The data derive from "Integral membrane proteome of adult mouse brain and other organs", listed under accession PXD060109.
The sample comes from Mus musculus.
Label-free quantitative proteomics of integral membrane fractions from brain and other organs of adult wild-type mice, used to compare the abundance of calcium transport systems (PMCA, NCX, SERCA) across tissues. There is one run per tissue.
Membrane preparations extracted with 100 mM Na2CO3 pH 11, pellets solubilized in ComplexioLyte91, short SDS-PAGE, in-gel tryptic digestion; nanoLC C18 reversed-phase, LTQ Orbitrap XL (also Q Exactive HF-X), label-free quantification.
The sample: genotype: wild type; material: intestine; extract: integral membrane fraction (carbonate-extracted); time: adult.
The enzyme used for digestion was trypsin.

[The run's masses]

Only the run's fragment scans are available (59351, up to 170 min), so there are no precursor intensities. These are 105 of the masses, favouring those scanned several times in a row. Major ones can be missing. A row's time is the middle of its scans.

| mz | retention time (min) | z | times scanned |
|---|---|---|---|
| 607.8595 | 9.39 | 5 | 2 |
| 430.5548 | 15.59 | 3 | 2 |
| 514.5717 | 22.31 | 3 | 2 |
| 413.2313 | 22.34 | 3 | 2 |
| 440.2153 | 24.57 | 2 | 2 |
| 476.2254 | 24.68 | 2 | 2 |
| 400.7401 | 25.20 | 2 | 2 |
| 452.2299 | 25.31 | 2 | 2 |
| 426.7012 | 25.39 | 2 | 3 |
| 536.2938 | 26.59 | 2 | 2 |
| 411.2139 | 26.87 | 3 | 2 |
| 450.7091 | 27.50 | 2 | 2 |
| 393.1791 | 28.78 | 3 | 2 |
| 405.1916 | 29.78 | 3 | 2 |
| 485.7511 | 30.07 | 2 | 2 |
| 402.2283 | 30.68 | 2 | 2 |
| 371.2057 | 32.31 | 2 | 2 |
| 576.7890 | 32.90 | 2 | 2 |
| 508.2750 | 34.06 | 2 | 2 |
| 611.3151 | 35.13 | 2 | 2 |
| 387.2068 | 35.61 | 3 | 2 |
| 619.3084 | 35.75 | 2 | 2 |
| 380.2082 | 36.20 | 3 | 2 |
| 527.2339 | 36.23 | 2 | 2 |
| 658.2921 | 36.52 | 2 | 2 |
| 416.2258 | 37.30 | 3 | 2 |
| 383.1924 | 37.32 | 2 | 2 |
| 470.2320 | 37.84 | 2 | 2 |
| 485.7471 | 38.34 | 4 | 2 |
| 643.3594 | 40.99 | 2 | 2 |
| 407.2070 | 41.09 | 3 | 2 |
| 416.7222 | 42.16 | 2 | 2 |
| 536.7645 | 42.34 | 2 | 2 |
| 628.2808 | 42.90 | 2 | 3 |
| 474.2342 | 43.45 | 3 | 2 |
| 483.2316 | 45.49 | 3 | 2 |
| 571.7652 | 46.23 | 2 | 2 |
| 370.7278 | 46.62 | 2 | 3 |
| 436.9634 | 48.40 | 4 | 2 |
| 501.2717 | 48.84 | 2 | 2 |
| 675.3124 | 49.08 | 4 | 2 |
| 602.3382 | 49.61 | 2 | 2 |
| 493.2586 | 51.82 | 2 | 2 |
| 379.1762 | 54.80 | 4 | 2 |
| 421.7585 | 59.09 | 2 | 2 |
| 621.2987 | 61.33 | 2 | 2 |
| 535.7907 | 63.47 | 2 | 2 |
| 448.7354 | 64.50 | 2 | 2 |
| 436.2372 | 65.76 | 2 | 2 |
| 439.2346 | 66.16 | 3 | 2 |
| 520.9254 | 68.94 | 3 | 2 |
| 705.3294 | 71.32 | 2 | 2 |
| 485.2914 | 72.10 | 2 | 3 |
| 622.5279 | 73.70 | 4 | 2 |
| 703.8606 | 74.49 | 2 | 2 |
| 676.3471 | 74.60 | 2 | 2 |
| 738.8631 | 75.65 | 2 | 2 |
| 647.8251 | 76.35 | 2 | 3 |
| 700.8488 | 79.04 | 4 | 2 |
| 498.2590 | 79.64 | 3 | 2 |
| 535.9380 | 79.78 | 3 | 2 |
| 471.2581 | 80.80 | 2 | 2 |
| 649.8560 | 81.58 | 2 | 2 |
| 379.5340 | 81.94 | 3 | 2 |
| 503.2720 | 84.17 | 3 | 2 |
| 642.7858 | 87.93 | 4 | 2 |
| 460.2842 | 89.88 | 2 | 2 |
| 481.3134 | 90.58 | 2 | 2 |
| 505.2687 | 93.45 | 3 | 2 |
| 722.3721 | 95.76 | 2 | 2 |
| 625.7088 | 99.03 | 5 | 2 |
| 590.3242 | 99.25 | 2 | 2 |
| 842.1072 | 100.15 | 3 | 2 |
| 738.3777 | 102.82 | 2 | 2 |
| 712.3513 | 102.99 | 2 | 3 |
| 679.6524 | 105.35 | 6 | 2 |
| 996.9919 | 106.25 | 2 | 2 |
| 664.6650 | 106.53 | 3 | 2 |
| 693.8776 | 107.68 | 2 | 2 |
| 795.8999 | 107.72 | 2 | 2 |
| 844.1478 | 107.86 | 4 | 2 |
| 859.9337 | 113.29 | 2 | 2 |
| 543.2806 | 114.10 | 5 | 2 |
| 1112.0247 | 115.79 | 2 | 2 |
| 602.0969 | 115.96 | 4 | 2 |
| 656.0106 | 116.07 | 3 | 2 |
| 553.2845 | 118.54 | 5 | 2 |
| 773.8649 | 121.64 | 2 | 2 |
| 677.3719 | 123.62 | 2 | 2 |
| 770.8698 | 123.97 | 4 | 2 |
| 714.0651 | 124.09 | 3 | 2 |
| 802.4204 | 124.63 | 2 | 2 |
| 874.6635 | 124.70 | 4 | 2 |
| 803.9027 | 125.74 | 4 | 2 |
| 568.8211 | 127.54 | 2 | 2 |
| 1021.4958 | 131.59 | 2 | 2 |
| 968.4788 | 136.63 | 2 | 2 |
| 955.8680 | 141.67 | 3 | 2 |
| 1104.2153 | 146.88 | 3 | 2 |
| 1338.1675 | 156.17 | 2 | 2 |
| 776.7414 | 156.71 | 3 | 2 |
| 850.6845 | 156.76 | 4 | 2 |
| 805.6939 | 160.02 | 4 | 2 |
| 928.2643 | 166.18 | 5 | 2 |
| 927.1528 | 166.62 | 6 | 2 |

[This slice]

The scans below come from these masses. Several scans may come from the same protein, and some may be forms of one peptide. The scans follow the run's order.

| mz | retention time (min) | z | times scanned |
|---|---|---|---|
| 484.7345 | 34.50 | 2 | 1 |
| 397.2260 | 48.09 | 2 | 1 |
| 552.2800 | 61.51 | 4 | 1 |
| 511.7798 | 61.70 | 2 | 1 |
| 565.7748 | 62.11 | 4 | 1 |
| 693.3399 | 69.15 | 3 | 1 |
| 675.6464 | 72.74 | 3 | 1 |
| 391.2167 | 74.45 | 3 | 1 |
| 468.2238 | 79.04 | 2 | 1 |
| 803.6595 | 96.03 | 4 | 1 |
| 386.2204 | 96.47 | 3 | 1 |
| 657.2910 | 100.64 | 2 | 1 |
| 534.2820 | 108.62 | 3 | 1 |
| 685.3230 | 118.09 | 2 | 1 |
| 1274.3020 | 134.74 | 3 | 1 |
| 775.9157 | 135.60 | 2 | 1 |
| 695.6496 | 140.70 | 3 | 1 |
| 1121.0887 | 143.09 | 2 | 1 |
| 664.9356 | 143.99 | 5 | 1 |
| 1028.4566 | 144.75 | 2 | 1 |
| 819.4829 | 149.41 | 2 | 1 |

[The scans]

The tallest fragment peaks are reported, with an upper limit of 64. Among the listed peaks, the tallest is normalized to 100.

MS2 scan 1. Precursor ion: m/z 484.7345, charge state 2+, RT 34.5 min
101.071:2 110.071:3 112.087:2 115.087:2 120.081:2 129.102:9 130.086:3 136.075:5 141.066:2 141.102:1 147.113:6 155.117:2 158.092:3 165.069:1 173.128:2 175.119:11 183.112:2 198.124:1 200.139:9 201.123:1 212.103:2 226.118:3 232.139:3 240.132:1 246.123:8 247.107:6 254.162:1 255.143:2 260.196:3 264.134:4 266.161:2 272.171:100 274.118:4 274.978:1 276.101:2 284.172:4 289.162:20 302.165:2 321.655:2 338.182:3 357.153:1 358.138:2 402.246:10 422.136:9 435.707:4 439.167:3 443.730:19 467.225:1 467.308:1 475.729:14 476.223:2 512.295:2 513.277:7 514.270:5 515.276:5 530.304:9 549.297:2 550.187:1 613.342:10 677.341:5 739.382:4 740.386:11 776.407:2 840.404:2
Possible identities: {"QYM(ox)QLGGR": "very high"}
What each peak is:
101.071 2 a1
110.071 3 ?
112.087 2 Imm-R-NH3
115.087 2 ?
120.081 2 ?
129.102 9 ?
130.086 3 ?
136.075 5 Imm-Y
141.066 2 ?
141.102 1 ?
147.113 6 ?
155.117 2 ?
158.092 3 y1-NH3
165.069 1 ?
173.128 2 ?
175.119 11 y1
183.112 2 ?
198.124 1 ?
200.139 9 ?
201.123 1 ?
212.103 2 ?
226.118 3 ?
232.139 3 y2
240.132 1 ?
246.123 8 ?
247.107 6 ?
254.162 1 ?
255.143 2 ?
260.196 3 ?
264.134 4 a2
266.161 2 ?
272.171 100 ?
274.118 4 b2-H2O
274.978 1 ?
276.101 2 ?
284.172 4 ?
289.162 20 y3
302.165 2 ?
321.655 2 ?
338.182 3 ?
357.153 1 ?
358.138 2 ?
402.246 10 y4
422.136 9 b3-NH3
435.707 4 ?
439.167 3 b3
443.730 19 ?
467.225 1 ?
467.308 1 ?
475.729 14 p-H2O++
476.223 2 p-NH3++
512.295 2 ?
513.277 7 y5-NH3
514.270 5 ?
515.276 5 ?
530.304 9 y5
549.297 2 ?
550.187 1 ?
613.342 10 y6-CH4SO
677.341 5 y6
739.382 4 ?
740.386 11 ?
776.407 2 y7-CH4SO
840.404 2 y7

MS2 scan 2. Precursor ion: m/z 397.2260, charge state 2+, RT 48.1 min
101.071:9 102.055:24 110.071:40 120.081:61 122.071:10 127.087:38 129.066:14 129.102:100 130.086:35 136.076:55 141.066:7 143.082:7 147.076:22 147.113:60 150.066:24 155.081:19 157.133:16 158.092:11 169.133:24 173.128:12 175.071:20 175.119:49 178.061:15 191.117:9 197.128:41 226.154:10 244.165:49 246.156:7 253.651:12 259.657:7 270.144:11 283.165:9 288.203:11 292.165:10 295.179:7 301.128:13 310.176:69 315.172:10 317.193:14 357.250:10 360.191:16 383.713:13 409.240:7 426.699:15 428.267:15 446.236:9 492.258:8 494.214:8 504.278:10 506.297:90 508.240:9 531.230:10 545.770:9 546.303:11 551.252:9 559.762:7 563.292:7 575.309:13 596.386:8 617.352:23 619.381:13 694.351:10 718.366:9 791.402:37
Possible identities: {"SSIPVYK": "very high"}
What each peak is:
101.071 9 ?
102.055 24 ?
110.071 40 ?
120.081 61 ?
122.071 10 ?
127.087 38 ?
129.066 14 ?
129.102 100 y1-H2O
130.086 35 y1-NH3
136.076 55 Imm-Y
141.066 7 ?
143.082 7 ?
147.076 22 a2
147.113 60 y1
150.066 24 ?
155.081 19 ?
157.133 16 ?
158.092 11 ?
169.133 24 ?
173.128 12 ?
175.071 20 b2
175.119 49 ?
178.061 15 ?
191.117 9 ?
197.128 41 ?
226.154 10 ?
244.165 49 ?
246.156 7 ?
253.651 12 y4++
259.657 7 ?
270.144 11 b3-H2O
283.165 9 ?
288.203 11 ?
292.165 10 y2-H2O
295.179 7 ?
301.128 13 ?
310.176 69 y2
315.172 10 ?
317.193 14 ?
357.250 10 ?
360.191 16 int PVY
383.713 13 ?
409.240 7 y3
426.699 15 ?
428.267 15 ?
446.236 9 ?
492.258 8 ?
494.214 8 ?
504.278 10 ?
506.297 90 y4
508.240 9 ?
531.230 10 ?
545.770 9 ?
546.303 11 ?
551.252 9 ?
559.762 7 ?
563.292 7 ?
575.309 13 ?
596.386 8 ?
617.352 23 ?
619.381 13 y5
694.351 10 ?
718.366 9 ?
791.402 37 ?

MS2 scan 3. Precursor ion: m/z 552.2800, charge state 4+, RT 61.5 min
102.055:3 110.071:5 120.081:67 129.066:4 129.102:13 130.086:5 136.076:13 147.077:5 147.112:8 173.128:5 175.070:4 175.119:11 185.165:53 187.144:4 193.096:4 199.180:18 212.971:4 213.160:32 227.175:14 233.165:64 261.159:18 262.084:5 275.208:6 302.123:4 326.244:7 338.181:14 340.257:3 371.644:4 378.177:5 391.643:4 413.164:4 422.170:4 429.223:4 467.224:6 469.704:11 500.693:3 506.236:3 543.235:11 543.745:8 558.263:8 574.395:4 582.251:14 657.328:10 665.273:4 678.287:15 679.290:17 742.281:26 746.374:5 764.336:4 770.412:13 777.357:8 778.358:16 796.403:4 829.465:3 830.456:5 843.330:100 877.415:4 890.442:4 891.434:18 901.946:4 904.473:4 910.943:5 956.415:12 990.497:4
Possible identities: {"IVSSNDVGHDEYSTQSLVKK": "high"}
What each peak is:
102.055 3 Imm-E
110.071 5 Imm-H
120.081 67 ?
129.066 4 ?
129.102 13 y1-H2O
130.086 5 y1-NH3
136.076 13 Imm-Y
147.077 5 ?
147.112 8 y1
173.128 5 ?
175.070 4 ?
175.119 11 ?
185.165 53 a2
187.144 4 ?
193.096 4 ?
199.180 18 ?
212.971 4 ?
213.160 32 b2
227.175 14 ?
233.165 64 ?
261.159 18 ?
262.084 5 ?
275.208 6 y2
302.123 4 ?
326.244 7 ?
338.181 14 ?
340.257 3 ?
371.644 4 ?
378.177 5 ?
391.643 4 ?
413.164 4 ?
422.170 4 ?
429.223 4 ?
467.224 6 ?
469.704 11 ?
500.693 3 ?
506.236 3 ?
543.235 11 ?
543.745 8 ?
558.263 8 ?
574.395 4 y5
582.251 14 ?
657.328 10 ?
665.273 4 ?
678.287 15 ?
679.290 17 ?
742.281 26 ?
746.374 5 y13++
764.336 4 ?
770.412 13 ?
777.357 8 ?
778.358 16 ?
796.403 4 ?
829.465 3 ?
830.456 5 ?
843.330 100 ?
877.415 4 ?
890.442 4 ?
891.434 18 b9-H2O
901.946 4 ?
904.473 4 ?
910.943 5 ?
956.415 12 ?
990.497 4 ?
Probably co-isolated: FLTC(cam)DEYR [z=2] - y1 (175.12), b2 (261.16), y2 (338.18), y3 (467.22), y4 (582.25), y5 (742.28), y6 (843.33), y7 (956.42)

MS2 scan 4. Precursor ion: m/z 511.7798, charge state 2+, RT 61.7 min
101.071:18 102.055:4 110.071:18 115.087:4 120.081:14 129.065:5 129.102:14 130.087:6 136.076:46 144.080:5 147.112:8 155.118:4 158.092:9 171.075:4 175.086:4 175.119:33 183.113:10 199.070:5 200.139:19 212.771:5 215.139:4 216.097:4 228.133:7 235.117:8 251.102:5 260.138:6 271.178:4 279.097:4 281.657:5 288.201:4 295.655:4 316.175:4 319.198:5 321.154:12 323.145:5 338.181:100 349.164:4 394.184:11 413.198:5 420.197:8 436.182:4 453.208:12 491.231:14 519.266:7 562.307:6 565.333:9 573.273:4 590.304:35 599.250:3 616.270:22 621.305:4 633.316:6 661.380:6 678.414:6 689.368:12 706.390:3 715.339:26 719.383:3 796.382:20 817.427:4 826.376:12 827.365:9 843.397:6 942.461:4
Possible identities: no confident match

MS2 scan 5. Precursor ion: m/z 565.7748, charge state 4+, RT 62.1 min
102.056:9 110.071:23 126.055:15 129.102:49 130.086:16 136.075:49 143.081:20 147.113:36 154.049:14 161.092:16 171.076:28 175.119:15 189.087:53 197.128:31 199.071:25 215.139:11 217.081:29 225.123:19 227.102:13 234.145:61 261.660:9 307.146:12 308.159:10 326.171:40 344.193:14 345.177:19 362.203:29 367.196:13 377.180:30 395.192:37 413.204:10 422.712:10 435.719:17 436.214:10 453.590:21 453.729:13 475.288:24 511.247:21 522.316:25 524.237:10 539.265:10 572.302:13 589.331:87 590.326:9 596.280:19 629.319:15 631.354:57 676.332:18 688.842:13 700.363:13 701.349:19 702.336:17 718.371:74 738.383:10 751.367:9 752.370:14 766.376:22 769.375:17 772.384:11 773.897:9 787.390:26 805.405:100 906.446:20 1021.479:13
Possible identities: {"SEGTPEKPLYHPC(cam)VC(cam)TGSIK": "moderate"}
What each peak is:
102.056 9 Imm-E
110.071 23 Imm-H
126.055 15 ?
129.102 49 y1-H2O
130.086 16 y1-NH3
136.075 49 Imm-Y
143.081 20 ?
147.113 36 y1
154.049 14 ?
161.092 16 ?
171.076 28 ?
175.119 15 ?
189.087 53 a2
197.128 31 ?
199.071 25 b2-H2O
215.139 11 ?
217.081 29 b2
225.123 19 ?
227.102 13 ?
234.145 61 ?
261.660 9 ?
307.146 12 ?
308.159 10 ?
326.171 40 ?
344.193 14 ?
345.177 19 ?
362.203 29 ?
367.196 13 ?
377.180 30 ?
395.192 37 ?
413.204 10 ?
422.712 10 ?
435.719 17 ?
436.214 10 ?
453.590 21 ?
453.729 13 ?
475.288 24 ?
511.247 21 y9++
522.316 25 ?
524.237 10 ?
539.265 10 ?
572.302 13 ?
589.331 87 ?
590.326 9 ?
596.280 19 ?
629.319 15 y16+++
631.354 57 ?
676.332 18 ?
688.842 13 ?
700.363 13 ?
701.349 19 ?
702.336 17 ?
718.371 74 ?
738.383 10 ?
751.367 9 ?
752.370 14 ?
766.376 22 y13++
769.375 17 ?
772.384 11 ?
773.897 9 ?
787.390 26 ?
805.405 100 ?
906.446 20 ?
1021.479 13 y9

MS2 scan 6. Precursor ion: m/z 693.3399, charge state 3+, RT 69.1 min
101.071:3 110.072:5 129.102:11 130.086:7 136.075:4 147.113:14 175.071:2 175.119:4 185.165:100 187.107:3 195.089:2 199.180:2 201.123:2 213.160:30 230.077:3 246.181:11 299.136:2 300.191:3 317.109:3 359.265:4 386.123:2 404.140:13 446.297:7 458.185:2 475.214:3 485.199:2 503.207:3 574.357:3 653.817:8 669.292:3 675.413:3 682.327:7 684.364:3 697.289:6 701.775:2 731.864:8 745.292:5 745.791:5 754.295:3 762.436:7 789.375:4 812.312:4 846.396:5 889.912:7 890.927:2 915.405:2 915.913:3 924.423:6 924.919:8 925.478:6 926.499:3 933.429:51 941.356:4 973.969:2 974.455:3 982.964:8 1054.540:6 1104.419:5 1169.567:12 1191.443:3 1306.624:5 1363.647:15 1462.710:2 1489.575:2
Against scan 3, this peptide measures about 128.09 Da lighter. Shared peaks include that scan's b2 and y1. Shifted by that mass, divided by the ion's charge: scan 3's y5 to 446.30 (y4 here), y13++ to 682.33 (y12++ here).
Possible identities: {"IVSSNDVGHDEYSTQSLVK": "very high"}
What each peak is:
101.071 3 Imm-Q
110.072 5 Imm-H
129.102 11 y1-H2O
130.086 7 y1-NH3
136.075 4 Imm-Y
147.113 14 y1
175.071 2 int SS
175.119 4 ?
185.165 100 a2
187.107 3 int VS
195.089 2 int GH
199.180 2 ?
201.123 2 int SL
213.160 30 b2
230.077 3 int ND
246.181 11 y2
299.136 2 ?
300.191 3 b3
317.109 3 int SND
359.265 4 y3
386.123 2 ?
404.140 13 int SSND
446.297 7 y4
458.185 2 ?
475.214 3 ?
485.199 2 ?
503.207 3 ?
574.357 3 y5
653.817 8 y11++
669.292 3 ?
675.413 3 ?
682.327 7 y12++
684.364 3 ?
697.289 6 ?
701.775 2 ?
731.864 8 y13++
745.292 5 ?
745.791 5 ?
754.295 3 ?
762.436 7 y7
789.375 4 y14++
812.312 4 ?
846.396 5 y15++
889.912 7 y16++
890.927 2 ?
915.405 2 ?
915.913 3 ?
924.423 6 y17-H2O++
924.919 8 y17-NH3++
925.478 6 ?
926.499 3 ?
933.429 51 y17++
941.356 4 ?
973.969 2 ?
974.455 3 y18-NH3++
982.964 8 y18++
1054.540 6 y9
1104.419 5 ?
1169.567 12 y10
1191.443 3 ?
1306.624 5 y11
1363.647 15 y12
1462.710 2 y13
1489.575 2 ?

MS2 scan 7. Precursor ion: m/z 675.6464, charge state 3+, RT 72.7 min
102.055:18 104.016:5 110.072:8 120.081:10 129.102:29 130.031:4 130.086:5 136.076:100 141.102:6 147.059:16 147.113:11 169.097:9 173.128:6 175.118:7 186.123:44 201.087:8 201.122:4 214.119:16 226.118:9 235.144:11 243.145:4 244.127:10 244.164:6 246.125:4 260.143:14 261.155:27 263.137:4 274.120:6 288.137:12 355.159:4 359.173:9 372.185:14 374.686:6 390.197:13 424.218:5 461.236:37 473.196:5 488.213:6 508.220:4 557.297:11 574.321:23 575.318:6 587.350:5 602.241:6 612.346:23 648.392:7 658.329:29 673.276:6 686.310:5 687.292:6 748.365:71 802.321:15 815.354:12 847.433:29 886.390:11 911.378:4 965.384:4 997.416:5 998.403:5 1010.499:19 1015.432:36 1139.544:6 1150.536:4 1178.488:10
Possible identities: {"NVDKNDEAEYVC(pam)IAENK": "high"}
What each peak is:
102.055 18 Imm-E
104.016 5 ?
110.072 8 ?
120.081 10 ?
129.102 29 y1-H2O
130.031 4 ?
130.086 5 y1-NH3
136.076 100 Imm-Y
141.102 6 ?
147.059 16 ?
147.113 11 y1
169.097 9 ?
173.128 6 ?
175.118 7 ?
186.123 44 a2
201.087 8 int EA
201.122 4 ?
214.119 16 b2
226.118 9 ?
235.144 11 int YV-CO
243.145 4 y2-H2O
244.127 10 y2-NH3
244.164 6 ?
246.125 4 int VC(pam)-CO
260.143 14 int C(pam)I-CO
261.155 27 y2
263.137 4 int YV
274.120 6 int VC(pam)
288.137 12 int C(pam)I
355.159 4 ?
359.173 9 int C(pam)IA
372.185 14 y3-H2O
374.686 6 y6++
390.197 13 y3
424.218 5 y7++
461.236 37 y4
473.196 5 int DKND
488.213 6 ?
508.220 4 b9++
557.297 11 y5-NH3
574.321 23 y5
575.318 6 ?
587.350 5 ?
602.241 6 ?
612.346 23 ?
648.392 7 ?
658.329 29 ?
673.276 6 ?
686.310 5 b6
687.292 6 ?
748.365 71 y6
802.321 15 ?
815.354 12 b7
847.433 29 y7
886.390 11 b8
911.378 4 ?
965.384 4 ?
997.416 5 b9-H2O
998.403 5 b9-NH3
1010.499 19 y8
1015.432 36 b9
1139.544 6 y9
1150.536 4 ?
1178.488 10 b10

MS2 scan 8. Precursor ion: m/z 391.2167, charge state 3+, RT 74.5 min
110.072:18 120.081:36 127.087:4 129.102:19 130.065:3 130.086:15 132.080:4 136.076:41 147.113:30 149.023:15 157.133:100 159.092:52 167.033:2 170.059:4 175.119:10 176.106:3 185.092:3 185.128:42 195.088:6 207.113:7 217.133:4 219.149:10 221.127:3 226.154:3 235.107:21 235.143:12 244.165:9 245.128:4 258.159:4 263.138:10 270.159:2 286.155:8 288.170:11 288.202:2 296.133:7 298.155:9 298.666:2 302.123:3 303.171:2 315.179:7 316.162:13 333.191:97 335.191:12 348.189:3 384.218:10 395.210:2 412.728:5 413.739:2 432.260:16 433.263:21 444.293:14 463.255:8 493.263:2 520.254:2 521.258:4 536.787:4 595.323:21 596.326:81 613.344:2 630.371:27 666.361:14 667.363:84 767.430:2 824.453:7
Possible identities: {"VFTGHWAVVR": "very high"}
What each peak is:
110.072 18 Imm-H
120.081 36 Imm-F
127.087 4 ?
129.102 19 ?
130.065 3 ?
130.086 15 ?
132.080 4 ?
136.076 41 ?
147.113 30 ?
149.023 15 ?
157.133 100 ?
159.092 52 Imm-W
167.033 2 ?
170.059 4 ?
175.119 10 y1
176.106 3 ?
185.092 3 ?
185.128 42 ?
195.088 6 ?
207.113 7 ?
217.133 4 ?
219.149 10 a2
221.127 3 ?
226.154 3 ?
235.107 21 ?
235.143 12 ?
244.165 9 ?
245.128 4 ?
258.159 4 ?
263.138 10 ?
270.159 2 ?
286.155 8 ?
288.170 11 ?
288.202 2 ?
296.133 7 int TGH
298.155 9 ?
298.666 2 ?
302.123 3 ?
303.171 2 ?
315.179 7 ?
316.162 13 ?
333.191 97 ?
335.191 12 ?
348.189 3 b3
384.218 10 y6++
395.210 2 ?
412.728 5 y7++
413.739 2 ?
432.260 16 ?
433.263 21 ?
444.293 14 y4
463.255 8 y8++
493.263 2 ?
520.254 2 ?
521.258 4 ?
536.787 4 y9++
595.323 21 ?
596.326 81 ?
613.344 2 y5-NH3
630.371 27 y5
666.361 14 ?
667.363 84 ?
767.430 2 y6
824.453 7 y7

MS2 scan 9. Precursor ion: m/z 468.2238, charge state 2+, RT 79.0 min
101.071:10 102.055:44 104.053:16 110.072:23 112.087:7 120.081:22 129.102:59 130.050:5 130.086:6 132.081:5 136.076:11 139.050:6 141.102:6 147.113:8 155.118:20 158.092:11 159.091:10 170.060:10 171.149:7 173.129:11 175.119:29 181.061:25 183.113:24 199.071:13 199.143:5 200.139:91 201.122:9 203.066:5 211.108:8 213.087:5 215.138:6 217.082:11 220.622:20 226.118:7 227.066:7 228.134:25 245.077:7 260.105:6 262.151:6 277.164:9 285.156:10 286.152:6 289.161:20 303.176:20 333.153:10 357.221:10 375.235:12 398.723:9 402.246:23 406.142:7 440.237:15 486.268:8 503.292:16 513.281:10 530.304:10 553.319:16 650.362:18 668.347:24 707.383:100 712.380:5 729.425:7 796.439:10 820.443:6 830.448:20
Compared with scan 1, the neutral mass is about 33.02 Da lighter. The peaks in common include that scan's y1, y3, y4 and y5. Moved by the same mass: that scan's b3 to 406.14.
Possible identities: {"(pyro)-QYMQLGGR": "high"}
What each peak is:
101.071 10 Imm-Q
102.055 44 ?
104.053 16 Imm-M
110.072 23 ?
112.087 7 Imm-R-NH3
120.081 22 ?
129.102 59 ?
130.050 5 ?
130.086 6 ?
132.081 5 ?
136.076 11 Imm-Y
139.050 6 ?
141.102 6 ?
147.113 8 ?
155.118 20 ?
158.092 11 y1-NH3
159.091 10 ?
170.060 10 ?
171.149 7 ?
173.129 11 ?
175.119 29 y1
181.061 25 ?
183.113 24 ?
199.071 13 ?
199.143 5 ?
200.139 91 ?
201.122 9 ?
203.066 5 ?
211.108 8 ?
213.087 5 ?
215.138 6 ?
217.082 11 ?
220.622 20 ?
226.118 7 ?
227.066 7 ?
228.134 25 ?
245.077 7 ?
260.105 6 ?
262.151 6 ?
277.164 9 ?
285.156 10 ?
286.152 6 ?
289.161 20 y3
303.176 20 ?
333.153 10 ?
357.221 10 ?
375.235 12 ?
398.723 9 ?
402.246 23 y4
406.142 7 b3
440.237 15 ?
486.268 8 ?
503.292 16 ?
513.281 10 y5-NH3
530.304 10 y5
553.319 16 ?
650.362 18 ?
668.347 24 ?
707.383 100 ?
712.380 5 ?
729.425 7 ?
796.439 10 ?
820.443 6 ?
830.448 20 ?
Probably co-isolated: EDESIRPFKVETSDEEIKDLHQR [z=6] - b2 (245.08), y2 (303.18), y3 (440.24), y4 (553.32), y5 (668.35), y6 (796.44)

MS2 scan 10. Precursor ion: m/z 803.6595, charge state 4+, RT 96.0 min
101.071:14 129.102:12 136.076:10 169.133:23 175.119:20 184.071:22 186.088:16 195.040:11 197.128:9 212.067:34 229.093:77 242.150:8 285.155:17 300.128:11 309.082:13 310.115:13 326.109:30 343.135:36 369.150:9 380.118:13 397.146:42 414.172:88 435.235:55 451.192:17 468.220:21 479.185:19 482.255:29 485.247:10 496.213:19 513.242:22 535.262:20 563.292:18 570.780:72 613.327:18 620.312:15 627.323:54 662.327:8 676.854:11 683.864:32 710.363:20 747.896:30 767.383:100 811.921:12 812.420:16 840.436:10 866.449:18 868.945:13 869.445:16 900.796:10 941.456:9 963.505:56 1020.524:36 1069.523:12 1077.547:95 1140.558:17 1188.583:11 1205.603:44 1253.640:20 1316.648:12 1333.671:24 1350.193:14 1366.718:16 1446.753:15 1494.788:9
Possible identities: {"NNNAVPAGEGLHAAHQAILQQGGPVGFQPYR": "very high"}
What each peak is:
101.071 14 Imm-Q
129.102 12 ?
136.076 10 Imm-Y
169.133 23 int VP-CO
175.119 20 y1
184.071 22 ?
186.088 16 int NA
195.040 11 ?
197.128 9 int VP
212.067 34 b2-NH3
229.093 77 b2
242.150 8 int LQ
285.155 17 int NAV
300.128 11 int NNA
309.082 13 ?
310.115 13 ?
326.109 30 b3-NH3
343.135 36 b3
369.150 9 ?
380.118 13 ?
397.146 42 b4-NH3
414.172 88 b4
435.235 55 y3
451.192 17 ?
468.220 21 ?
479.185 19 ?
482.255 29 y8++
485.247 10 a5
496.213 19 b5-NH3
513.242 22 b5
535.262 20 ?
563.292 18 y4
570.780 72 ?
613.327 18 ?
620.312 15 ?
627.323 54 ?
662.327 8 ?
676.854 11 ?
683.864 32 ?
710.363 20 y5
747.896 30 ?
767.383 100 y6
811.921 12 ?
812.420 16 ?
840.436 10 ?
866.449 18 y7
868.945 13 ?
869.445 16 ?
900.796 10 ?
941.456 9 ?
963.505 56 y8
1020.524 36 y9
1069.523 12 ?
1077.547 95 y10
1140.558 17 ?
1188.583 11 y11-NH3
1205.603 44 y11
1253.640 20 ?
1316.648 12 ?
1333.671 24 y12
1350.193 14 y26++
1366.718 16 ?
1446.753 15 y13
1494.788 9 ?

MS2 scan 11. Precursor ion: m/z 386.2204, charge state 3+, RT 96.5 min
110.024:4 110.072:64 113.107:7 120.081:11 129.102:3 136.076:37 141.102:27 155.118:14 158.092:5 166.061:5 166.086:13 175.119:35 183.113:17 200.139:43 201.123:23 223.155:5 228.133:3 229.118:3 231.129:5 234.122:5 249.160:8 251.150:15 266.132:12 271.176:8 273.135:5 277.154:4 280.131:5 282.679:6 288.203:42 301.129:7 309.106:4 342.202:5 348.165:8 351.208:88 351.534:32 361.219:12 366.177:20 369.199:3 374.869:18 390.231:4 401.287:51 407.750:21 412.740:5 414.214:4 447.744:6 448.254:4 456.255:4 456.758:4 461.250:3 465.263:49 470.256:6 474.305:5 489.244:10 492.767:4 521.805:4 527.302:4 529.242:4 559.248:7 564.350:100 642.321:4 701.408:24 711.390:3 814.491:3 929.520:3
Possible identities: {"NIDLHYIIR": "very high"}
What each peak is:
110.024 4 ?
110.072 64 Imm-H
113.107 7 ?
120.081 11 ?
129.102 3 ?
136.076 37 Imm-Y
141.102 27 ?
155.118 14 ?
158.092 5 y1-NH3
166.061 5 ?
166.086 13 ?
175.119 35 y1
183.113 17 ?
200.139 43 a2
201.123 23 int ID-CO
223.155 5 int LH-CO
228.133 3 b2
229.118 3 int ID
231.129 5 ?
234.122 5 ?
249.160 8 int YI-CO
251.150 15 int LH
266.132 12 ?
271.176 8 y2-NH3
273.135 5 int HY-CO
277.154 4 int YI
280.131 5 ?
282.679 6 y4++
288.203 42 y2
301.129 7 int HY
309.106 4 ?
342.202 5 int IDL
348.165 8 ?
351.208 88 y5++
351.534 32 ?
361.219 12 ?
366.177 20 int DLH
369.199 3 ?
374.869 18 ?
390.231 4 ?
401.287 51 y3
407.750 21 y6++
412.740 5 ?
414.214 4 int LHY
447.744 6 ?
448.254 4 ?
456.255 4 y7-H2O++
456.758 4 y7-H2O++ isotope
461.250 3 ?
465.263 49 y7++
470.256 6 ?
474.305 5 ?
489.244 10 ?
492.767 4 ?
521.805 4 y8++
527.302 4 ?
529.242 4 int DLHY
559.248 7 ?
564.350 100 y4
642.321 4 ?
701.408 24 y5
711.390 3 ?
814.491 3 y6
929.520 3 y7

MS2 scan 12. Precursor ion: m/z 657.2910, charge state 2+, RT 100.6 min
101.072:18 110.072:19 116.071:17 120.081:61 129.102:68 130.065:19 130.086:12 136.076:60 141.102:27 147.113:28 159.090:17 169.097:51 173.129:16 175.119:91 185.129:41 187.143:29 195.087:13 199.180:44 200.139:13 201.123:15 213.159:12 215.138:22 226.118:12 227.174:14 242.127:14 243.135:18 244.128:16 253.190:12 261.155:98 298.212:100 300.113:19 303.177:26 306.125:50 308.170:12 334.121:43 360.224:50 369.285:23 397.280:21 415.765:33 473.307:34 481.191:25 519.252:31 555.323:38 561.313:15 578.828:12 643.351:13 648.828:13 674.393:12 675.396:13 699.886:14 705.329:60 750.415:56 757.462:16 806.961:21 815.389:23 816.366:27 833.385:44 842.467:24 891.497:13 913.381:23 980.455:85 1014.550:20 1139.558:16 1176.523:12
Possible identities: {"M(ox)WFQWSEQR": "very high"}
What each peak is:
101.072 18 Imm-Q
110.072 19 ?
116.071 17 ?
120.081 61 Imm-F
129.102 68 ?
130.065 19 ?
130.086 12 ?
136.076 60 ?
141.102 27 ?
147.113 28 ?
159.090 17 Imm-W
169.097 51 ?
173.129 16 ?
175.119 91 y1
185.129 41 ?
187.143 29 ?
195.087 13 ?
199.180 44 ?
200.139 13 ?
201.123 15 ?
213.159 12 ?
215.138 22 ?
226.118 12 ?
227.174 14 ?
242.127 14 ?
243.135 18 ?
244.128 16 ?
253.190 12 ?
261.155 98 ?
298.212 100 ?
300.113 19 ?
303.177 26 y2
306.125 50 a2
308.170 12 ?
334.121 43 b2
360.224 50 ?
369.285 23 ?
397.280 21 ?
415.765 33 ?
473.307 34 ?
481.191 25 b3
519.252 31 y4
555.323 38 ?
561.313 15 ?
578.828 12 ?
643.351 13 ?
648.828 13 ?
674.393 12 ?
675.396 13 ?
699.886 14 ?
705.329 60 y5
750.415 56 ?
757.462 16 ?
806.961 21 ?
815.389 23 ?
816.366 27 y6-NH3
833.385 44 y6
842.467 24 ?
891.497 13 ?
913.381 23 ?
980.455 85 y7
1014.550 20 ?
1139.558 16 ?
1176.523 12 ?

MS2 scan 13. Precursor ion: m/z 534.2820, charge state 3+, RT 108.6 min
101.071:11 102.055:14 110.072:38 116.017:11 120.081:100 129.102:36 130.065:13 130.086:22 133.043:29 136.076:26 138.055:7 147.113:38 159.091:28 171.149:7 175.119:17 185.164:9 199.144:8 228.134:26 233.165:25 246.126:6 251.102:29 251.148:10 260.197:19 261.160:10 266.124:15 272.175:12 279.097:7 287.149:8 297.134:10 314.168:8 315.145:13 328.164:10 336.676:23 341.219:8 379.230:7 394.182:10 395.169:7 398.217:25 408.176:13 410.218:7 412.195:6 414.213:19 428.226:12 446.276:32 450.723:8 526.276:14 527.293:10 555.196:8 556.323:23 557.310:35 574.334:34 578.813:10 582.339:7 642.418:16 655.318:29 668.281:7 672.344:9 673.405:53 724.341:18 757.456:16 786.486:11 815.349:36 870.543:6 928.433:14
Possible identities: {"FIHQEC(cam)LVQWLK": "very high"}
What each peak is:
101.071 11 Imm-Q
102.055 14 Imm-E
110.072 38 Imm-H
116.017 11 ?
120.081 100 Imm-F
129.102 36 y1-H2O
130.065 13 ?
130.086 22 y1-NH3
133.043 29 Imm-C(cam)
136.076 26 ?
138.055 7 ?
147.113 38 y1
159.091 28 Imm-W
171.149 7 ?
175.119 17 ?
185.164 9 ?
199.144 8 ?
228.134 26 int VQ
233.165 25 a2
246.126 6 ?
251.102 29 ?
251.148 10 int IH
260.197 19 y2
261.160 10 b2
266.124 15 int HQ
272.175 12 ?
279.097 7 ?
287.149 8 int QW-CO
297.134 10 ?
314.168 8 ?
315.145 13 int QW
328.164 10 b5++
336.676 23 ?
341.219 8 int LVQ
379.230 7 ?
394.182 10 ?
395.169 7 int HQE
398.217 25 b3
408.176 13 b6++
410.218 7 ?
412.195 6 ?
414.213 19 int VQW
428.226 12 int QWL
446.276 32 y3
450.723 8 ?
526.276 14 b4
527.293 10 int LVQW
555.196 8 int HQEC(cam)
556.323 23 y4-H2O
557.310 35 y4-NH3
574.334 34 y4
578.813 10 ?
582.339 7 ?
642.418 16 ?
655.318 29 b5
668.281 7 ?
672.344 9 ?
673.405 53 y5
724.341 18 ?
757.456 16 ?
786.486 11 y6
815.349 36 b6
870.543 6 ?
928.433 14 b7

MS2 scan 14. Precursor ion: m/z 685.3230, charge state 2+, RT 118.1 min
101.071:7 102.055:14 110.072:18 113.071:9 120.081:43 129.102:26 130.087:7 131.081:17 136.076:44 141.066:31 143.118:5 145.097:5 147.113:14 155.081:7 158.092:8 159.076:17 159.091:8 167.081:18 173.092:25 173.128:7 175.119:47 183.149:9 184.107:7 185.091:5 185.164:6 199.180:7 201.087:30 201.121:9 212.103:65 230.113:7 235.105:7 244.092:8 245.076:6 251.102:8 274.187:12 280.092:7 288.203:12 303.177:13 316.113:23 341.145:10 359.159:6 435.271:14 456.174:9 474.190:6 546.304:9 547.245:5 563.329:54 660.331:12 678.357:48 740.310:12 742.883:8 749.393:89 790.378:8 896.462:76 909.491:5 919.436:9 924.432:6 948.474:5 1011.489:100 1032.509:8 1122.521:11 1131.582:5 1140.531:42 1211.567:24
Possible identities: {"GTAEDFADQFLR": "very high"}
What each peak is:
101.071 7 Imm-Q
102.055 14 Imm-E
110.072 18 ?
113.071 9 ?
120.081 43 Imm-F
129.102 26 ?
130.087 7 ?
131.081 17 a2
136.076 44 ?
141.066 31 b2-H2O
143.118 5 ?
145.097 5 int TA-CO
147.113 14 ?
155.081 7 int TA-H2O
158.092 8 y1-NH3
159.076 17 b2
159.091 8 ?
167.081 18 ?
173.092 25 int TA
173.128 7 ?
175.119 47 y1
183.149 9 ?
184.107 7 ?
185.091 5 ?
185.164 6 ?
199.180 7 ?
201.087 30 int AE
201.121 9 ?
212.103 65 b3-H2O
230.113 7 b3
235.105 7 ?
244.092 8 int DQ
245.076 6 int ED
251.102 8 ?
274.187 12 ?
280.092 7 ?
288.203 12 y2
303.177 13 ?
316.113 23 int AED
341.145 10 b4-H2O
359.159 6 b4
435.271 14 y3
456.174 9 b5-H2O
474.190 6 ?
546.304 9 y4-NH3
547.245 5 ?
563.329 54 y4
660.331 12 ?
678.357 48 y5
740.310 12 ?
742.883 8 ?
749.393 89 y6
790.378 8 ?
896.462 76 y7
909.491 5 ?
919.436 9 ?
924.432 6 ?
948.474 5 ?
1011.489 100 y8
1032.509 8 ?
1122.521 11 y9-H2O
1131.582 5 ?
1140.531 42 y9
1211.567 24 y10

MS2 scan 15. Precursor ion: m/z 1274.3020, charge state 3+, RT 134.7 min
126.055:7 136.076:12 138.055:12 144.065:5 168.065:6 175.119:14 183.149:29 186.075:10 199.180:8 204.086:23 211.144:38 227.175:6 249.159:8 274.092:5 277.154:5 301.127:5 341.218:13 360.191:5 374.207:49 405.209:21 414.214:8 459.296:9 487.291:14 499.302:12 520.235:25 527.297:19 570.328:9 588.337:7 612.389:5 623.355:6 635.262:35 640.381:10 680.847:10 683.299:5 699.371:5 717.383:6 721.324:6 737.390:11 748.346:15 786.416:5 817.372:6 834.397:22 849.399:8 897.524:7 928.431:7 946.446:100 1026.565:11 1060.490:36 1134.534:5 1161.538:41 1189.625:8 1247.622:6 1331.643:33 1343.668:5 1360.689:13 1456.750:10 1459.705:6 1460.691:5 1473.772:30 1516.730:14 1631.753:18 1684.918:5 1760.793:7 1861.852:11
Possible identities: not identified

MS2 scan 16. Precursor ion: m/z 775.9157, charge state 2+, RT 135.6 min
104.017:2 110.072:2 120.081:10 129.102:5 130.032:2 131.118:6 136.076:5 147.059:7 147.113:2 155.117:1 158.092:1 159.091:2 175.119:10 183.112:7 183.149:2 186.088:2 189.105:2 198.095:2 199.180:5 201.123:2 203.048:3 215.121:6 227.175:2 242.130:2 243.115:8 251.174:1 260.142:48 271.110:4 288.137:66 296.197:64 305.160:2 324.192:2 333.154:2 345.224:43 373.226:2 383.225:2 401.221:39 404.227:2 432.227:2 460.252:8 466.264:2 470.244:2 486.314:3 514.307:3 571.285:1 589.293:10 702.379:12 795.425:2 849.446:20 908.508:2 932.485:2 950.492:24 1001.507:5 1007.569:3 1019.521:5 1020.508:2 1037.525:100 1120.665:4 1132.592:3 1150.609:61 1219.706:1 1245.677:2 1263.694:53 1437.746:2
Possible identities: {"LC(pam)LISTFLEDGIR": "high"}
What each peak is:
104.017 2 ?
110.072 2 ?
120.081 10 Imm-F
129.102 5 ?
130.032 2 ?
131.118 6 ?
136.076 5 ?
147.059 7 ?
147.113 2 ?
155.117 1 ?
158.092 1 y1-NH3
159.091 2 ?
175.119 10 y1
183.112 7 int IS-H2O
183.149 2 ?
186.088 2 ?
189.105 2 ?
198.095 2 ?
199.180 5 int LI-CO
201.123 2 int IS
203.048 3 ?
215.121 6 ?
227.175 2 int LI
242.130 2 ?
243.115 8 ?
251.174 1 ?
260.142 48 a2
271.110 4 ?
288.137 66 b2
296.197 64 ?
305.160 2 ?
324.192 2 ?
333.154 2 ?
345.224 43 y3
373.226 2 a3
383.225 2 ?
401.221 39 b3
404.227 2 ?
432.227 2 ?
460.252 8 y4
466.264 2 ?
470.244 2 ?
486.314 3 a4
514.307 3 b4
571.285 1 y5-H2O
589.293 10 y5
702.379 12 b6
795.425 2 ?
849.446 20 b7
908.508 2 ?
932.485 2 y8-H2O
950.492 24 y8
1001.507 5 ?
1007.569 3 ?
1019.521 5 y9-H2O
1020.508 2 y9-NH3
1037.525 100 y9
1120.665 4 ?
1132.592 3 y10-H2O
1150.609 61 y10
1219.706 1 ?
1245.677 2 y11-H2O
1263.694 53 y11
1437.746 2 y12

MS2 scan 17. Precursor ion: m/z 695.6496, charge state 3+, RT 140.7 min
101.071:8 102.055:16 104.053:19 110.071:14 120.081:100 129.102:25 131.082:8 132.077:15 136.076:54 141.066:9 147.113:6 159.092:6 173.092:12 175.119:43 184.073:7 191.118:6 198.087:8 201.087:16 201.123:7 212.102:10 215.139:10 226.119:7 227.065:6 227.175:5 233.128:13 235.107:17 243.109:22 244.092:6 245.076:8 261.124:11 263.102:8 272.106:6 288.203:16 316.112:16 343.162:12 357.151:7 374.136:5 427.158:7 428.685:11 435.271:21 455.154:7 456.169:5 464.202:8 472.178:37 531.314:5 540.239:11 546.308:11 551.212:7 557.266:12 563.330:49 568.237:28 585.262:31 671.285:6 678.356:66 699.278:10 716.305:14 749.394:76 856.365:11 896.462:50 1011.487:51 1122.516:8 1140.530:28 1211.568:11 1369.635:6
Compared with scan 14, the neutral mass is about 715.30 Da heavier. Recurring here: that scan's y3, y4, y5, y6, y7, y8, y9 and y10.
Possible identities: {"(cam)-GQNDLMGTAEDFADQFLR": "moderate"}
What each peak is:
101.071 8 Imm-Q
102.055 16 Imm-E
104.053 19 Imm-M
110.071 14 ?
120.081 100 Imm-F
129.102 25 ?
131.082 8 ?
132.077 15 ?
136.076 54 ?
141.066 9 ?
147.113 6 ?
159.092 6 ?
173.092 12 int TA
175.119 43 y1
184.073 7 ?
191.118 6 ?
198.087 8 ?
201.087 16 int AE
201.123 7 ?
212.102 10 ?
215.139 10 ?
226.119 7 ?
227.065 6 int ED-H2O
227.175 5 ?
233.128 13 ?
235.107 17 int DF-CO
243.109 22 b2
244.092 6 int DQ
245.076 8 int ED
261.124 11 ?
263.102 8 int DF
272.106 6 ?
288.203 16 y2
316.112 16 int AED
343.162 12 int NDL
357.151 7 b3
374.136 5 ?
427.158 7 ?
428.685 11 ?
435.271 21 y3
455.154 7 b4-NH3
456.169 5 ?
464.202 8 ?
472.178 37 b4
531.314 5 ?
540.239 11 ?
546.308 11 y4-NH3
551.212 7 ?
557.266 12 a5
563.330 49 y4
568.237 28 b5-NH3
585.262 31 b5
671.285 6 ?
678.356 66 y5
699.278 10 b6-NH3
716.305 14 b6
749.394 76 y6
856.365 11 b8-H2O
896.462 50 y7
1011.487 51 y8
1122.516 8 y9-H2O
1140.530 28 y9
1211.568 11 y10
1369.635 6 y12

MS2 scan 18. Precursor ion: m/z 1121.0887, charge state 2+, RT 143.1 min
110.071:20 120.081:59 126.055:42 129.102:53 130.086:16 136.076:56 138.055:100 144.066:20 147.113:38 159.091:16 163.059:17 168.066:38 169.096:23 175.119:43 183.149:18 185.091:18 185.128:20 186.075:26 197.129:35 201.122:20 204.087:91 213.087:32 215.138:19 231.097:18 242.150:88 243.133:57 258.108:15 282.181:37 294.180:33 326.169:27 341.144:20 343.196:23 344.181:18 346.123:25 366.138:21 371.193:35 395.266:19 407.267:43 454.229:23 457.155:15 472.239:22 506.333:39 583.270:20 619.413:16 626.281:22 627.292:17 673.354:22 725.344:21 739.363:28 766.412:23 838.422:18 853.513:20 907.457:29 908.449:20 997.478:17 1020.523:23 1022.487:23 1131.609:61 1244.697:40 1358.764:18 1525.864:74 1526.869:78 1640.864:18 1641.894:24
Possible identities: {"GALETEDPALIYDYAIVLFK": "very high"}
What each peak is:
110.071 20 ?
120.081 59 Imm-F
126.055 42 ?
129.102 53 y1-H2O
130.086 16 y1-NH3
136.076 56 Imm-Y
138.055 100 ?
144.066 20 ?
147.113 38 y1
159.091 16 ?
163.059 17 ?
168.066 38 ?
169.096 23 ?
175.119 43 ?
183.149 18 ?
185.091 18 ?
185.128 20 ?
186.075 26 ?
197.129 35 ?
201.122 20 ?
204.087 91 ?
213.087 32 ?
215.138 19 ?
231.097 18 ?
242.150 88 b3
243.133 57 ?
258.108 15 ?
282.181 37 int PAL
294.180 33 y2
326.169 27 int LET-H2O
341.144 20 ?
343.196 23 a4
344.181 18 int LET
346.123 25 int TED
366.138 21 ?
371.193 35 b4
395.266 19 int PALI
407.267 43 y3
454.229 23 b5-H2O
457.155 15 ?
472.239 22 b5
506.333 39 y4
583.270 20 b6-H2O
619.413 16 y5
626.281 22 ?
627.292 17 ?
673.354 22 int PALIYD
725.344 21 ?
739.363 28 ?
766.412 23 ?
838.422 18 ?
853.513 20 y7
907.457 29 ?
908.449 20 ?
997.478 17 b10
1020.523 23 ?
1022.487 23 ?
1131.609 61 y9
1244.697 40 y10
1358.764 18 ?
1525.864 74 y13
1526.869 78 y13 isotope
1640.864 18 ?
1641.894 24 ?

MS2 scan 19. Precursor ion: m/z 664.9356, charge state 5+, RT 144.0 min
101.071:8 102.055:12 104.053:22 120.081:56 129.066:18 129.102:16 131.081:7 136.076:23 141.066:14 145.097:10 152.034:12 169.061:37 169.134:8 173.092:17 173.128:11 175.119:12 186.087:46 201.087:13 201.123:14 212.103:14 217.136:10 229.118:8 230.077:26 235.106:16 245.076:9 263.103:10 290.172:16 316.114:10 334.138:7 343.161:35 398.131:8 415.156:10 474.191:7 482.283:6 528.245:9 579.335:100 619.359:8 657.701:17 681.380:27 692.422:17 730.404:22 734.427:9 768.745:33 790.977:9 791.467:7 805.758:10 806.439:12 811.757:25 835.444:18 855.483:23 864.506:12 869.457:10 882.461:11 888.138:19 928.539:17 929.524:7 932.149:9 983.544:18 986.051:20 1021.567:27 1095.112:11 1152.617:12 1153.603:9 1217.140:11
Possible identities: {"GQNDLMGTAEDFADQFLRVTKQYLPHVAR": "very high"}
What each peak is:
101.071 8 Imm-Q
102.055 12 Imm-E
104.053 22 Imm-M
120.081 56 Imm-F
129.066 18 ?
129.102 16 ?
131.081 7 ?
136.076 23 Imm-Y
141.066 14 ?
145.097 10 int TA-CO
152.034 12 ?
169.061 37 b2-NH3
169.134 8 ?
173.092 17 int TA
173.128 11 int VT-CO
175.119 12 y1
186.087 46 b2
201.087 13 int AE
201.123 14 int VT
212.103 14 ?
217.136 10 ?
229.118 8 int DL
230.077 26 int ND
235.106 16 int DF-CO
245.076 9 int ED
263.103 10 int DF
290.172 16 y5++
316.114 10 int AED
334.138 7 int DFA
343.161 35 int NDL
398.131 8 b4-NH3
415.156 10 b4
474.191 7 ?
482.283 6 y4
528.245 9 b5
579.335 100 y5
619.359 8 y15+++
657.701 17 y16+++
681.380 27 y17+++
692.422 17 y6
730.404 22 y18+++
734.427 9 y12++
768.745 33 y19+++
790.977 9 y13++
791.467 7 ?
805.758 10 ?
806.439 12 ?
811.757 25 y20+++
835.444 18 y21+++
855.483 23 y7
864.506 12 y14++
869.457 10 ?
882.461 11 ?
888.138 19 y23+++
928.539 17 y15++
929.524 7 ?
932.149 9 ?
983.544 18 y8
986.051 20 y16++
1021.567 27 y17++
1095.112 11 y18++
1152.617 12 y19++
1153.603 9 ?
1217.140 11 y20++

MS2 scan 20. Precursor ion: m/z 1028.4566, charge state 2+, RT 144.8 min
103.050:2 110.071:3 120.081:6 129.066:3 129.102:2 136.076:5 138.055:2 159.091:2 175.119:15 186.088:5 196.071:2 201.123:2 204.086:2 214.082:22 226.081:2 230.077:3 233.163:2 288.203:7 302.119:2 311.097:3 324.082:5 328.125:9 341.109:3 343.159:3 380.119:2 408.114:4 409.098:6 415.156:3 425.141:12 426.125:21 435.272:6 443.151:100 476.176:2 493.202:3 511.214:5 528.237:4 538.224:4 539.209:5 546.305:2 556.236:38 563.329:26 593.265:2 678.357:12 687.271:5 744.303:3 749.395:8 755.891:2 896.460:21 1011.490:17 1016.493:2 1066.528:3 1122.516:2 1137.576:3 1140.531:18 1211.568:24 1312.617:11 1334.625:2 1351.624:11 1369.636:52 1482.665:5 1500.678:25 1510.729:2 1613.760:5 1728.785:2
Against scan 14, this peptide measures about 686.27 Da heavier. Shared peaks include scan 14's y3, y4, y5, y6, y7, y8, y9 and y10.
Possible identities: {"(fo)-GQNDLMGTAEDFADQFLR": "moderate"}
What each peak is:
103.050 2 ?
110.071 3 ?
120.081 6 Imm-F
129.066 3 ?
129.102 2 ?
136.076 5 ?
138.055 2 ?
159.091 2 ?
175.119 15 y1
186.088 5 a2
196.071 2 b2-H2O
201.123 2 ?
204.086 2 ?
214.082 22 b2
226.081 2 ?
230.077 3 int ND
233.163 2 ?
288.203 7 y2
302.119 2 ?
311.097 3 b3-NH3
324.082 5 ?
328.125 9 b3
341.109 3 ?
343.159 3 int NDL
380.119 2 ?
408.114 4 ?
409.098 6 ?
415.156 3 a4
425.141 12 b4-H2O
426.125 21 b4-NH3
435.272 6 y3
443.151 100 b4
476.176 2 ?
493.202 3 ?
511.214 5 ?
528.237 4 ?
538.224 4 b5-H2O
539.209 5 b5-NH3
546.305 2 y4-NH3
556.236 38 b5
563.329 26 y4
593.265 2 ?
678.357 12 y5
687.271 5 b6
744.303 3 b7
749.395 8 y6
755.891 2 ?
896.460 21 y7
1011.490 17 y8
1016.493 2 ?
1066.528 3 ?
1122.516 2 y9-H2O
1137.576 3 ?
1140.531 18 y9
1211.568 24 y10
1312.617 11 y11
1334.625 2 ?
1351.624 11 y12-H2O
1369.636 52 y12
1482.665 5 y13-H2O
1500.678 25 y13
1510.729 2 ?
1613.760 5 y14
1728.785 2 y15

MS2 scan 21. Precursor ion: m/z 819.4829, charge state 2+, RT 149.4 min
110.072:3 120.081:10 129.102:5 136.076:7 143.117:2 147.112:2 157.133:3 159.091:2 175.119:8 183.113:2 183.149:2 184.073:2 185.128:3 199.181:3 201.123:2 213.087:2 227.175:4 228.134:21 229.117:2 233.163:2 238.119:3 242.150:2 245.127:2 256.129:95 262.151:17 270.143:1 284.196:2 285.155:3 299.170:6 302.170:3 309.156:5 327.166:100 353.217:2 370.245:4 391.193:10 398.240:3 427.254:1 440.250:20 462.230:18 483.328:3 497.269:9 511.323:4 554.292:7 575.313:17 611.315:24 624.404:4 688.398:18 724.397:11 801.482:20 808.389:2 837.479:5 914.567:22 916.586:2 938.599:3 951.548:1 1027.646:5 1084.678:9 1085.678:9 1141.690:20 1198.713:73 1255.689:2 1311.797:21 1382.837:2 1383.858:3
Possible identities: {"(fo)-NLALGGGLLLLLAESR": "high"}
What each peak is:
110.072 3 ?
120.081 10 ?
129.102 5 ?
136.076 7 ?
143.117 2 ?
147.112 2 ?
157.133 3 int LA-CO
159.091 2 ?
175.119 8 y1
183.113 2 ?
183.149 2 ?
184.073 2 ?
185.128 3 int LA
199.181 3 int LL-CO
201.123 2 ?
213.087 2 ?
227.175 4 int LL
228.134 21 a2
229.117 2 ?
233.163 2 ?
238.119 3 b2-H2O
242.150 2 int ALG
245.127 2 y2-NH3
256.129 95 b2
262.151 17 y2
270.143 1 ?
284.196 2 int GLL
285.155 3 int LGGG
299.170 6 a3
302.170 3 ?
309.156 5 b3-H2O
327.166 100 b3
353.217 2 ?
370.245 4 ?
391.193 10 y3
398.240 3 ?
427.254 1 int LLAE
440.250 20 b4
462.230 18 y4
483.328 3 ?
497.269 9 b5
511.323 4 ?
554.292 7 b6
575.313 17 y5
611.315 24 b7
624.404 4 ?
688.398 18 y6
724.397 11 b8
801.482 20 y7
808.389 2 ?
837.479 5 b9
914.567 22 y8
916.586 2 ?
938.599 3 ?
951.548 1 ?
1027.646 5 y9
1084.678 9 y10
1085.678 9 y10 isotope
1141.690 20 y11
1198.713 73 y12
1255.689 2 ?
1311.797 21 y13
1382.837 2 y14
1383.858 3 ?

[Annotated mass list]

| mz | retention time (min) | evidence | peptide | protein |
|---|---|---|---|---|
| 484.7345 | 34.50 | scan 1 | QYM(ox)QLGGR | Surf4 |
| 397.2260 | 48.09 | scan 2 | SSIPVYK | Sel1l3 (or a close relative) |
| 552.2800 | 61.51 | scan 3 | IVSSNDVGHDEYSTQSLVKK | Sptbn1 |
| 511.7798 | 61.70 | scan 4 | unknown | - |
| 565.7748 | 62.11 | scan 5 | SEGTPEKPLYHPC(cam)VC(cam)TGSIK (uncertain) | Marchf6, if the peptide is right |
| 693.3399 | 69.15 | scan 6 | IVSSNDVGHDEYSTQSLVK | Sptbn1 |
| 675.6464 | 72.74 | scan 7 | NVDKNDEAEYVC(pam)IAENK | Ncam1 |
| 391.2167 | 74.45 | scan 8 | VFTGHWAVVR | Eepd1 |
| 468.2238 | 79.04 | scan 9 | (pyro)-QYMQLGGR | Surf4 |
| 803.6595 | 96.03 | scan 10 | NNNAVPAGEGLHAAHQAILQQGGPVGFQPYR | Marchf6 |
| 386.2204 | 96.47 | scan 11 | NIDLHYIIR | Marchf6 |
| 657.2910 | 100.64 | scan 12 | M(ox)WFQWSEQR | Surf4 |
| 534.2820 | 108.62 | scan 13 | FIHQEC(cam)LVQWLK | Marchf6 |
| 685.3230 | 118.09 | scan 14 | GTAEDFADQFLR | Surf4 |
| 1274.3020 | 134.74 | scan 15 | unknown | - |
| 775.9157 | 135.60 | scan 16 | LC(pam)LISTFLEDGIR | Surf4 |
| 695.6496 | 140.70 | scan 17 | (cam)-GQNDLMGTAEDFADQFLR (uncertain) | Surf4, if the peptide is right |
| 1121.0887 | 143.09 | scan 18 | GALETEDPALIYDYAIVLFK | Sel1l3 |
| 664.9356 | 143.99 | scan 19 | GQNDLMGTAEDFADQFLRVTKQYLPHVAR | Surf4 |
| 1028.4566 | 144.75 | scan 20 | (fo)-GQNDLMGTAEDFADQFLR (uncertain) | Surf4, if the peptide is right |
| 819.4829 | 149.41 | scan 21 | (fo)-NLALGGGLLLLLAESR | Surf4 |

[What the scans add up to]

- Scans 1, 9, 12, 14, 16, 19 and 21: 6 peptides of Surfeit locus protein 4 (Surf4, Q64310). These scans cover residues 2-52, 120-135 and 155-162 of its 269 residues. Scans 17 and 20 may belong here too.
- Scans 2 and 18: 2 peptides of Protein sel-1 homolog 3 (Sel1l3, Q80TS8). These scans cover residues 128-134 and 725-744 of its 1137 residues. 1 of the peptides could also come from a close relative.
- Scans 3 and 6: 2 peptides of Spectrin beta chain, non-erythrocytic 1 (Sptbn1, Q62261). These scans cover residues 766-785 of its 2363 residues.
- Scans 10, 11 and 13: 3 peptides of E3 ubiquitin-protein ligase MARCHF6 (Marchf6, Q6ZQ89). These scans cover residues 34-45, 593-623 and 798-806 of its 909 residues. Scan 5 may belong here too.